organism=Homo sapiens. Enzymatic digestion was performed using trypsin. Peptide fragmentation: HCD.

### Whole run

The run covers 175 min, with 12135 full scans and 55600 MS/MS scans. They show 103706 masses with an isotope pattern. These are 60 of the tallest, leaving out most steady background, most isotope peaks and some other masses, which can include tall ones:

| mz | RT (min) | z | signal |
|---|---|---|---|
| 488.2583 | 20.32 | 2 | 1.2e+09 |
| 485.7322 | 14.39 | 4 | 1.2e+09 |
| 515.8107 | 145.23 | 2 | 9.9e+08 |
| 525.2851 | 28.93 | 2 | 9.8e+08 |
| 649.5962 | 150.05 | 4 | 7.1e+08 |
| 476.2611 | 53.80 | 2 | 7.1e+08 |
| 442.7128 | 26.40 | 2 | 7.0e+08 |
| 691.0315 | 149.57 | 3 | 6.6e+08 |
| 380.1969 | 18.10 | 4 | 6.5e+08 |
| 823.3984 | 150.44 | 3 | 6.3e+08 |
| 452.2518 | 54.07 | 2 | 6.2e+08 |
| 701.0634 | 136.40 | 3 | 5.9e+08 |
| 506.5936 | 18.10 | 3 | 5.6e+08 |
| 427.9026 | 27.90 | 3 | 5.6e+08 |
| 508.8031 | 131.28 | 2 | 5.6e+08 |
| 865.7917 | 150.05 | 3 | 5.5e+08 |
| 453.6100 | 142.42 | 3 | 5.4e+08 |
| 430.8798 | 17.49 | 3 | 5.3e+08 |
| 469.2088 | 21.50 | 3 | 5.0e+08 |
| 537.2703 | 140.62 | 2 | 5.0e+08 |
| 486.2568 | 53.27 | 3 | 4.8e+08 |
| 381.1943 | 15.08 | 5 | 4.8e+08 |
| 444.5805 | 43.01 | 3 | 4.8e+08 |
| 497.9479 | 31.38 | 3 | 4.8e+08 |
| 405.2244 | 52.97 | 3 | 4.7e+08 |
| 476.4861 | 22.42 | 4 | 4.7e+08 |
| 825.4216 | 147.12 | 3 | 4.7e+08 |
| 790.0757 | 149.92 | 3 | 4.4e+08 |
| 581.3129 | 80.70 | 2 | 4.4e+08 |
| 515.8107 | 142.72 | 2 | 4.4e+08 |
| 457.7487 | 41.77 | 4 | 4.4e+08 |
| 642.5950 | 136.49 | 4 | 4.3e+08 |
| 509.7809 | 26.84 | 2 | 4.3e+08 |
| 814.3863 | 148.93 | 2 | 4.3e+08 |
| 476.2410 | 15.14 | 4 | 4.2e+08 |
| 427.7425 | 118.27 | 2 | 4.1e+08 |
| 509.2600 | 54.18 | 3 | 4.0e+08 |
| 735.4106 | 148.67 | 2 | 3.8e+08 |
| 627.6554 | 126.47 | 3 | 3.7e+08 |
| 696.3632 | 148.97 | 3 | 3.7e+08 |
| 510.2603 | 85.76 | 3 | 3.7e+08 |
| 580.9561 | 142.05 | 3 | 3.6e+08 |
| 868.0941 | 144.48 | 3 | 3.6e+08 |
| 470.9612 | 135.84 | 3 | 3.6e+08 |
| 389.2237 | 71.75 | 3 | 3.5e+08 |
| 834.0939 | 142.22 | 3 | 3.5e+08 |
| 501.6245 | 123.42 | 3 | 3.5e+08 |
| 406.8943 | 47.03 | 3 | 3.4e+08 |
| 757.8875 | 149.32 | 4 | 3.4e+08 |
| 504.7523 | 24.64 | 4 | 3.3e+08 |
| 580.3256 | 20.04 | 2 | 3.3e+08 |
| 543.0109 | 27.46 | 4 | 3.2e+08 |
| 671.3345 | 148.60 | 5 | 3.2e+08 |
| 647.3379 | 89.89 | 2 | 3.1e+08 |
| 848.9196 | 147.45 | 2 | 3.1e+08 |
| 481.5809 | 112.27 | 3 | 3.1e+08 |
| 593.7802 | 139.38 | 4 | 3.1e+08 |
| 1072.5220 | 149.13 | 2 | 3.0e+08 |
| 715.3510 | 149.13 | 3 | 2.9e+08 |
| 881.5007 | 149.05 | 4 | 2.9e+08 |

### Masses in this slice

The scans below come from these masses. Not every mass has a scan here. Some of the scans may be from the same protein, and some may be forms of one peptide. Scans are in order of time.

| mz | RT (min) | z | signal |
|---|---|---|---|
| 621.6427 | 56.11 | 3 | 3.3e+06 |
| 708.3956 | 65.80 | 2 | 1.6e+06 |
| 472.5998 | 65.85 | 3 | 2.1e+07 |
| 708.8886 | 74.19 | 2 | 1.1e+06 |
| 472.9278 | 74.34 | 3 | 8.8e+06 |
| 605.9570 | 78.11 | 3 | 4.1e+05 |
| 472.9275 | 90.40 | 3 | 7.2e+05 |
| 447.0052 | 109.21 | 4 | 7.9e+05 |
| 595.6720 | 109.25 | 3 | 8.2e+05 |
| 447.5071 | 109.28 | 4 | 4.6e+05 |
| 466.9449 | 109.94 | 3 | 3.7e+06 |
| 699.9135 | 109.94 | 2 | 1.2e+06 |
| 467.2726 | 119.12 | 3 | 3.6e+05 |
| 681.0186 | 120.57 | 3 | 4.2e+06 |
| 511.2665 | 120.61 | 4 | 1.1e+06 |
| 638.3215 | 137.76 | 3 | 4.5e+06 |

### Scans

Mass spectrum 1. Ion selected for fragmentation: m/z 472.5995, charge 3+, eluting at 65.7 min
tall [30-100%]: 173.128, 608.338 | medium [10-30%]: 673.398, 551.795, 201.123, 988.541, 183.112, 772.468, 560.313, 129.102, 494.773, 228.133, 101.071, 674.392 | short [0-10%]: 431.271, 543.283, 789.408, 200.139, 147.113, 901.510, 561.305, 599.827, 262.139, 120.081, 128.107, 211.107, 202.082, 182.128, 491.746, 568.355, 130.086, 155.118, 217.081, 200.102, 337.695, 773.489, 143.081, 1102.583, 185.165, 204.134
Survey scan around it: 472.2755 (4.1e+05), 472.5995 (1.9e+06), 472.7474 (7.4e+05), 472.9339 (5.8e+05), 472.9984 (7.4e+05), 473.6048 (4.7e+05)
Ions assigned: Q immonium at 101.071, y1-H2O at 129.102, y1-NH3 at 130.086, y1 at 147.113, a2 at 173.128, b2-H2O at 183.112, internal LN-CO at 200.139, b2 at 201.123, internal NS at 202.082, internal SE at 217.081, internal LN at 228.133, y3 at 431.271, y8++ at 494.773, y4-NH3 at 543.283, y9++ at 551.795, y4 at 560.313, y10-NH3++ at 599.827, y10++ at 608.338, y5 at 673.398, y6 at 772.468, y7 at 901.510, y8 at 988.541, y9 at 1102.583
Interpretation: TVLNSEVLEQRK
Conf.: 0.99
Alternatives: none found
From: Shootin-1 (SHTN1, A0MZ66)

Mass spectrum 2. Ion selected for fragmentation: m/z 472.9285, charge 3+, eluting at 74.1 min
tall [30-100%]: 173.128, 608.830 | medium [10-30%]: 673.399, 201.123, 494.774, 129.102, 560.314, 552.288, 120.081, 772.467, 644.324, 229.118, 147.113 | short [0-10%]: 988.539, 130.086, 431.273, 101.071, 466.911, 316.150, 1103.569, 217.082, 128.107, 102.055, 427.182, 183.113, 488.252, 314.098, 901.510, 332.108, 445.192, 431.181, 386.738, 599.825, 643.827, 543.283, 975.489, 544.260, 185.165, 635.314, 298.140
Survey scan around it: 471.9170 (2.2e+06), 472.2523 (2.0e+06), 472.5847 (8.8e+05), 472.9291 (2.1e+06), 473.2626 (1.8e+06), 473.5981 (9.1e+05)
Against scan 1, the neutral mass is about 0.99 Da heavier. Shared peaks include that scan's y1, y3, y4, y5, y6, y7, y8 and y8++. Shifted by that mass, divided by the ion's charge: that scan's y9 to 1103.569, y9++ to 552.288, y10++ to 608.830.
Ions assigned: Q immonium at 101.071, E immonium at 102.055, y1-H2O at 129.102, y1-NH3 at 130.086, y1 at 147.113, a2 at 173.128, b2-H2O at 183.113, b2 at 201.123, internal SE at 217.082, internal LN(+0.98) at 229.118, internal LN(+0.98)S-H2O at 298.140, internal N(+0.98)SE-H2O at 314.098, internal LN(+0.98)S at 316.150, internal N(+0.98)SE at 332.108, y6++ at 386.738, y3 at 431.273, internal LN(+0.98)SE at 445.192, y8++ at 494.774, y4-NH3 at 543.283, y9++ at 552.288, y4 at 560.314, y10-H2O++ at 599.825, y10++ at 608.830, y5 at 673.399, y6 at 772.467, y7 at 901.510, y8 at 988.539, y9 at 1103.569
Interpretation: TVLN(+0.98)SEVLEQRK
Conf.: 0.99
Alternatives: none found
From: Shootin-1 (SHTN1, A0MZ66)

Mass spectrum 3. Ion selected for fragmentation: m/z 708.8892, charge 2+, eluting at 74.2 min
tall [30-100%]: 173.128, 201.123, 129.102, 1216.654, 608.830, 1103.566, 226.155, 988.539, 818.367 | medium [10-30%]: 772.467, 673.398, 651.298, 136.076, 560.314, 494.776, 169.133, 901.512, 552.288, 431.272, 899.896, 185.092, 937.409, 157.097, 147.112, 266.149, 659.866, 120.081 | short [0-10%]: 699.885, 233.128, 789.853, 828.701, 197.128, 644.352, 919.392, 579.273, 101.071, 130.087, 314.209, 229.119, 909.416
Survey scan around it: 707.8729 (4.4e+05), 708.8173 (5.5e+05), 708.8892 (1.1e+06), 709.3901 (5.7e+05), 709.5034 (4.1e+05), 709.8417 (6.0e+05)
Same neutral mass as scan 2, in a different charge state and at about the same time. Recurring here: scan 2's y5, y6, y7, y8, y8++, y9, y9++ and y10++.
Ions assigned: Q immonium at 101.071, y1-H2O at 129.102, y1-NH3 at 130.087, y1 at 147.112, a2 at 173.128, b2 at 201.123, internal LN(+0.98) at 229.119, b3 at 314.209, y3 at 431.272, y8++ at 494.776, y9++ at 552.288, y4 at 560.314, y10++ at 608.830, y5 at 673.398, prec-H2O++ at 699.885, y6 at 772.467, y7 at 901.512, y8 at 988.539, y9 at 1103.566, y10 at 1216.654
Interpretation: TVLN(+0.98)SEVLEQRK
Conf.: 0.99
Alternatives: none found
From: Shootin-1 (SHTN1, A0MZ66)

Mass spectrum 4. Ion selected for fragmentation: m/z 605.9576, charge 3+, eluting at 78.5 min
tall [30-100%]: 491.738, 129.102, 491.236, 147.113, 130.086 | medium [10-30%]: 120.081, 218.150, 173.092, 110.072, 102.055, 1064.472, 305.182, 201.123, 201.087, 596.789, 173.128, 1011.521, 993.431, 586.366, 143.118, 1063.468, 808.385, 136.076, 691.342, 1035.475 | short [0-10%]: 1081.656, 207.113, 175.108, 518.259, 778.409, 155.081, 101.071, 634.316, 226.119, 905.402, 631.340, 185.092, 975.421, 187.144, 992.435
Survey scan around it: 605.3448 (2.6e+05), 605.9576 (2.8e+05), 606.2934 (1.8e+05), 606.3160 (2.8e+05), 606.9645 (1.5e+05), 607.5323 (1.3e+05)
Ions assigned: Q immonium at 101.071, E immonium at 102.055, F immonium at 120.081, y1-H2O at 129.102, y1-NH3 at 130.086, y1 at 147.113, y4 at 518.259, y5 at 631.340, b6 at 634.316, y6 at 778.409
Interpretation: KAESFAQEM(+15.99)FIEQNK
Conf.: 0.90
Alternatives: none found
From: Shootin-1 (SHTN1, A0MZ66)

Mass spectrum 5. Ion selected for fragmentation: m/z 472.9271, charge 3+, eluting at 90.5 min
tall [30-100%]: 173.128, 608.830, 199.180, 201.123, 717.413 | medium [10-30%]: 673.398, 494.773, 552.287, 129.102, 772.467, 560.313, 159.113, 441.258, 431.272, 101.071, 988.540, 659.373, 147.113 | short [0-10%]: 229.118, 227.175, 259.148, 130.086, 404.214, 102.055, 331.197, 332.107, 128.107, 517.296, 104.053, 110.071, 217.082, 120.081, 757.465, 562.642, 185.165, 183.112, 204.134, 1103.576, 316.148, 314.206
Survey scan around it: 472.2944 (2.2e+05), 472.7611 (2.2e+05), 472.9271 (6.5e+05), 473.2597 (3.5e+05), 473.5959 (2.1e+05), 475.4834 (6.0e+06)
Same precursor as scan 2, but 16 min later. Recurring here: that scan's y4, y5, y6, y8, y8++, y9, y9++ and y10++.
Ions assigned: Q immonium at 101.071, E immonium at 102.055, y1-H2O at 129.102, y1-NH3 at 130.086, y1 at 147.113, a2 at 173.128, b2-H2O at 183.112, b2 at 201.123, internal SE at 217.082, internal LN(+0.98) at 229.118, b3 at 314.206, internal LN(+0.98)S at 316.148, internal N(+0.98)SE at 332.107, y3 at 431.272, y8++ at 494.773, y9++ at 552.287, y4 at 560.313, y10++ at 608.830, y5 at 673.398, y6 at 772.467, y8 at 988.540, y9 at 1103.576
Interpretation: TVLN(+0.98)SEVLEQRK
Conf.: 0.99
Alternatives: none found
From: Shootin-1 (SHTN1, A0MZ66)

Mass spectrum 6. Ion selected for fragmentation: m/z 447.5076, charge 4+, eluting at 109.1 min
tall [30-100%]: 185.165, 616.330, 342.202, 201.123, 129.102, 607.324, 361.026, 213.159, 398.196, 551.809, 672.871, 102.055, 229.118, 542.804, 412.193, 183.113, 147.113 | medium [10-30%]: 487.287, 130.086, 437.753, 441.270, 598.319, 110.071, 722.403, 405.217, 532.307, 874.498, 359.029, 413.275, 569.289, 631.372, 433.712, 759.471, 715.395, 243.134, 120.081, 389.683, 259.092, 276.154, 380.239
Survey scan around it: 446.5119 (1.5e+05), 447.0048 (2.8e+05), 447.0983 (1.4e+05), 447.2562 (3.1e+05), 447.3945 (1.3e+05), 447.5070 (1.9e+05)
Ions assigned: E immonium at 102.055, y1-H2O at 129.102, y1-NH3 at 130.086, y1 at 147.113, a2 at 185.165, internal VE-CO at 201.123, b2 at 213.159, internal VE at 229.118, internal IE at 243.134, internal EE at 259.092, y2 at 276.154, b3 at 342.202, y6++ at 380.239, a4 at 413.275, y7++ at 437.753, b4 at 441.270, y8++ at 487.287, y4 at 532.307, y9-H2O++ at 542.804, y9++ at 551.809, y10-H2O++ at 607.324, y10++ at 616.330, y5 at 631.372, y11++ at 672.871, y12++ at 722.403, y6 at 759.471, y7 at 874.498
Interpretation: LVEVIEEVN(+0.98)KVKQEK with an M+2 precursor
Conf.: 0.90
Alternatives: none found
From: Shootin-1 (SHTN1, A0MZ66)

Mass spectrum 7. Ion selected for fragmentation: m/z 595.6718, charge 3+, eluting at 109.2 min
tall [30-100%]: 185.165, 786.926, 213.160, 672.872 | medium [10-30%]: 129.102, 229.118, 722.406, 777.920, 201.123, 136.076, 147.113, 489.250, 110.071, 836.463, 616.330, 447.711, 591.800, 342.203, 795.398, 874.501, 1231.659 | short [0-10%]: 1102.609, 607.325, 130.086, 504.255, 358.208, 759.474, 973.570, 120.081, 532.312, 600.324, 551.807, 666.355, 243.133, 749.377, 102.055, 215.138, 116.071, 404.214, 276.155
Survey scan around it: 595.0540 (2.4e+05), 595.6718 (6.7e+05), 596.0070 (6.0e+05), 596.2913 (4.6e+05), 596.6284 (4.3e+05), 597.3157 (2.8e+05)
Ions assigned: E immonium at 102.055, y1-H2O at 129.102, y1-NH3 at 130.086, y1 at 147.113, a2 at 185.165, internal VE-CO at 201.123, b2 at 213.160, internal IE-CO at 215.138, internal VE at 229.118, internal IE at 243.133, y2 at 276.155, b3 at 342.203, y3 at 404.214, y4 at 532.312, y9++ at 551.807, y10-H2O++ at 607.325, y10++ at 616.330, y11++ at 672.872, y12++ at 722.406, y6 at 759.474, y13-H2O++ at 777.920, y13++ at 786.926, y14++ at 836.463, y7 at 874.501, y8 at 973.570, y9 at 1102.609, y10 at 1231.659
Interpretation: LVEVIEEVN(+0.98)KVKQEK
Conf.: 0.99
Alternatives: none found
From: Shootin-1 (SHTN1, A0MZ66)

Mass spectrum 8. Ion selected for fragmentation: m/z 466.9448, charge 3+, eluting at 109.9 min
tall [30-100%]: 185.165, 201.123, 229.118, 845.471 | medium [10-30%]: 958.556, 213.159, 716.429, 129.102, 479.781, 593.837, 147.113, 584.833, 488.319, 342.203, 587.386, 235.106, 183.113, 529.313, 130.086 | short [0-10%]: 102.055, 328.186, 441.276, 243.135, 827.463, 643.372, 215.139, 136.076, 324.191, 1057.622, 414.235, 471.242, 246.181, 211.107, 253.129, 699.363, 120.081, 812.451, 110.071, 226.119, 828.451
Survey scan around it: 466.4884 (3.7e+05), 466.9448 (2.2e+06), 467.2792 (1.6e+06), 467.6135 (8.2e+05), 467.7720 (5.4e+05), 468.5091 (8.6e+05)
Compared with scan 7, the neutral mass is about 386.18 Da lighter. Shared peaks include that scan's b2, b3 and y1. Moved by the same mass, divided by the ion's charge: scan 7's y7 to 488.319 (y4 here), y8 to 587.386 (y5 here), y9 to 716.429 (y6 here), y10 to 845.471 (y7 here), y11++ to 479.781 (y8++ here).
Ions assigned: E immonium at 102.055, y1-H2O at 129.102, y1-NH3 at 130.086, y1 at 147.113, a2 at 185.165, internal VE-CO at 201.123, internal VE-H2O at 211.107, b2 at 213.159, internal IE-CO at 215.139, internal VE at 229.118, internal IE at 243.135, y2 at 246.181, b3-H2O at 324.191, internal VEV at 328.186, b3 at 342.203, y7-H2O++ at 414.235, internal EVIE at 471.242, y8++ at 479.781, y4 at 488.319, y9++ at 529.313, y10-H2O++ at 584.833, y5 at 587.386, y10++ at 593.837, y11++ at 643.372, y6 at 716.429, y7-H2O at 827.463, y7-NH3 at 828.451, y7 at 845.471, y8 at 958.556, y9 at 1057.622
Interpretation: LVEVIEEVNKVK
Conf.: 0.99
Alternatives: none found
From: Shootin-1 (SHTN1, A0MZ66)

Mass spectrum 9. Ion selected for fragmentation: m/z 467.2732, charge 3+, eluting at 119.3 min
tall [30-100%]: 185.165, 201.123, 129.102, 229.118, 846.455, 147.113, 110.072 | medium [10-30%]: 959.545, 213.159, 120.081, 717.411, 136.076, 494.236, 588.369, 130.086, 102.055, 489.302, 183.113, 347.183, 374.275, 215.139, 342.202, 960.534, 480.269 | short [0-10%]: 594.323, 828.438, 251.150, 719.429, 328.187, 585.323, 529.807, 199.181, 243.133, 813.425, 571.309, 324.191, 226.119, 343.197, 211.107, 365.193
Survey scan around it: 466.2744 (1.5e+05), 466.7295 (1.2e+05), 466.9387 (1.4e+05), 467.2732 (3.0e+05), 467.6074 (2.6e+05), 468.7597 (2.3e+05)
Against scan 8, this peptide measures about 0.99 Da heavier. The peaks in common include that scan's b2, b3 and y1. Moved by the same mass: scan 8's y4 to 489.302, y5 to 588.369, y6 to 717.411, y7 to 846.455, y8 to 959.545.
Ions assigned: E immonium at 102.055, y1-H2O at 129.102, y1-NH3 at 130.086, y1 at 147.113, a2 at 185.165, internal VE-CO at 201.123, internal VE-H2O at 211.107, b2 at 213.159, internal IE-CO at 215.139, internal VE at 229.118, internal IE at 243.133, b3-H2O at 324.191, internal VEV at 328.187, b3 at 342.202, internal VN(+0.98)K at 343.197, y3 at 374.275, y8++ at 480.269, y4 at 489.302, y9++ at 529.807, y10-H2O++ at 585.323, y5 at 588.369, y10++ at 594.323, y6 at 717.411, y7-H2O at 828.438, y7 at 846.455, y8 at 959.545
Interpretation: LVEVIEEVN(+0.98)KVK
Conf.: 0.99
Alternatives: none found
From: Shootin-1 (SHTN1, A0MZ66)

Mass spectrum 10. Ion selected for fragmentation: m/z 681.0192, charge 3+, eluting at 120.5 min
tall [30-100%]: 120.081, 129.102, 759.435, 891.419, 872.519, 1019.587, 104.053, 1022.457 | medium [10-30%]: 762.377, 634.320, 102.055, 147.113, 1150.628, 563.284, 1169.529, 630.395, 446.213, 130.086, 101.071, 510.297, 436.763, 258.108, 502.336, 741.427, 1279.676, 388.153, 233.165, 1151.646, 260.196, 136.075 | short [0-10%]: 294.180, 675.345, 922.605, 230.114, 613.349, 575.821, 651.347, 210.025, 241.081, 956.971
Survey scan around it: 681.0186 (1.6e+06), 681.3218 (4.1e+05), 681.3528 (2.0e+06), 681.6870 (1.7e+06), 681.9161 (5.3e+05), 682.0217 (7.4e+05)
Ions assigned: Q immonium at 101.071, E immonium at 102.055, M immonium at 104.053, F immonium at 120.081, y1-H2O at 129.102, y1-NH3 at 130.086, y1 at 147.113, internal QE-CO at 230.114, internal QE at 258.108, y2 at 260.196, y7++ at 436.763, b8++ at 446.213, y4 at 502.336, y8++ at 510.297, b5 at 563.284, y9++ at 575.821, y5 at 630.395, b6 at 634.320, prec-NH3+++ at 675.345, y6-H2O at 741.427, y6 at 759.435, b7 at 762.377, y7 at 872.519, b8 at 891.419, y16++ at 956.971, y8 at 1019.587, b9 at 1022.457, y9 at 1150.628, b10 at 1169.529, y10 at 1279.676
Interpretation: KAESFAQEMFIEQNKLK
Conf.: 0.99
Alternatives: none found
From: Shootin-1 (SHTN1, A0MZ66)

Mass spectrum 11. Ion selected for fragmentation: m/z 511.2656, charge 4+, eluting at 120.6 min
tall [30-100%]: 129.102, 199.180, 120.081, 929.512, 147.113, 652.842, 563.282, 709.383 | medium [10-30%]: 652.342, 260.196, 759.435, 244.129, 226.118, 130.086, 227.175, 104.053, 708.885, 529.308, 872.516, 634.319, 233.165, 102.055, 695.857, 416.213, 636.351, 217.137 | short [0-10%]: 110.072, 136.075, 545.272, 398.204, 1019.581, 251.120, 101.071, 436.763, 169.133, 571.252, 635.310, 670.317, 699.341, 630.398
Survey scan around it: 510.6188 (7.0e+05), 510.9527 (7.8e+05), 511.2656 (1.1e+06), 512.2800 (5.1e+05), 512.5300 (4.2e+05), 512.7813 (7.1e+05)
Ions assigned: Q immonium at 101.071, E immonium at 102.055, M immonium at 104.053, F immonium at 120.081, y1-H2O at 129.102, y1-NH3 at 130.086, y1 at 147.113, y2 at 260.196, b4-H2O at 398.204, b4 at 416.213, y7++ at 436.763, b5-H2O at 545.272, b5 at 563.282, y5 at 630.398, b6 at 634.319, y11-NH3++ at 695.857, y6 at 759.435, y7 at 872.516, y8 at 1019.581
Interpretation: KAESFAQEMFIEQNKLK with an M+1 precursor
Conf.: 0.99
Alternatives: none found
From: Shootin-1 (SHTN1, A0MZ66)

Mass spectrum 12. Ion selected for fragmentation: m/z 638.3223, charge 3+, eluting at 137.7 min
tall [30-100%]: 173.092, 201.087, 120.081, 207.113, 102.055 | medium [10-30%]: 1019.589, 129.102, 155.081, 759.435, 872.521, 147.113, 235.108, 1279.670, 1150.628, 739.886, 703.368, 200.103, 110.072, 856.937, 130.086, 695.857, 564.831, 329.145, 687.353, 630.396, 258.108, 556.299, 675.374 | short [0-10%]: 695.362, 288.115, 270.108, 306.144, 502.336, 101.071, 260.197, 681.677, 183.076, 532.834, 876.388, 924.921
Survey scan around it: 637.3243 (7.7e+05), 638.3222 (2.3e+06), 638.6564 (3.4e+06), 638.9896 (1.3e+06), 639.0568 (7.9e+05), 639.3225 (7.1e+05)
Compared with scan 10, this peptide measures about 128.09 Da lighter. The peaks in common include that scan's y2, y4, y5, y6, y7, y8, y9 and y10.
Ions assigned: Q immonium at 101.071, E immonium at 102.055, F immonium at 120.081, y1-H2O at 129.102, y1-NH3 at 130.086, y1 at 147.113, a2 at 173.092, b2-H2O at 183.076, internal AQ at 200.103, b2 at 201.087, internal SF-CO at 207.113, internal SF at 235.108, internal QE at 258.108, y2 at 260.197, b3-H2O at 270.108, b3 at 288.115, internal SFA at 306.144, internal AQE at 329.145, y4 at 502.336, y5 at 630.396, y11-H2O++ at 695.362, y11-NH3++ at 695.857, y12++ at 739.886, y6 at 759.435, y14++ at 856.937, y7 at 872.521, y8 at 1019.589, y9 at 1150.628, y10 at 1279.670
Interpretation: AESFAQEMFIEQNKLK
Conf.: 0.99
Alternatives: none found
From: Shootin-1 (SHTN1, A0MZ66)

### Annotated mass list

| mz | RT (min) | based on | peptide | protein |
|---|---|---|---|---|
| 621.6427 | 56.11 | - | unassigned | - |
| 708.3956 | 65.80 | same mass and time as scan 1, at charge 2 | TVLNSEVLEQRK | SHTN1 |
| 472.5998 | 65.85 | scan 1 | TVLNSEVLEQRK | SHTN1 |
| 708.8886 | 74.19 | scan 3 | TVLN(+0.98)SEVLEQRK | SHTN1 |
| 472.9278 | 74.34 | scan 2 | TVLN(+0.98)SEVLEQRK | SHTN1 |
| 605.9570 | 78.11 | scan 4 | KAESFAQEM(+15.99)FIEQNK | SHTN1 |
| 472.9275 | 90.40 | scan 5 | TVLN(+0.98)SEVLEQRK | SHTN1 |
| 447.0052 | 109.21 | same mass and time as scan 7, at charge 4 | LVEVIEEVN(+0.98)KVKQEK | SHTN1 |
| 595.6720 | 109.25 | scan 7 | LVEVIEEVN(+0.98)KVKQEK | SHTN1 |
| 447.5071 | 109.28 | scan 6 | LVEVIEEVN(+0.98)KVKQEK with an M+2 precursor | SHTN1 |
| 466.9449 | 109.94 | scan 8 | LVEVIEEVNKVK | SHTN1 |
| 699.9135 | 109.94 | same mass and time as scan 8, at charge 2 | LVEVIEEVNKVK | SHTN1 |
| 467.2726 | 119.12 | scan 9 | LVEVIEEVN(+0.98)KVK | SHTN1 |
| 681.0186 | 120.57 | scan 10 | KAESFAQEMFIEQNKLK | SHTN1 |
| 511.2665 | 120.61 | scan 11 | KAESFAQEMFIEQNKLK with an M+1 precursor | SHTN1 |
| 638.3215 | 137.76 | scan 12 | AESFAQEMFIEQNKLK | SHTN1 |

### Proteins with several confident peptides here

- Scans 1, 2, 3, 4, 5, 6, 7, 8, 9, 10, 11 and 12: 6 peptides of Shootin-1 (SHTN1, A0MZ66). These scans cover residues 172-198 and 230-246 of its 631 residues.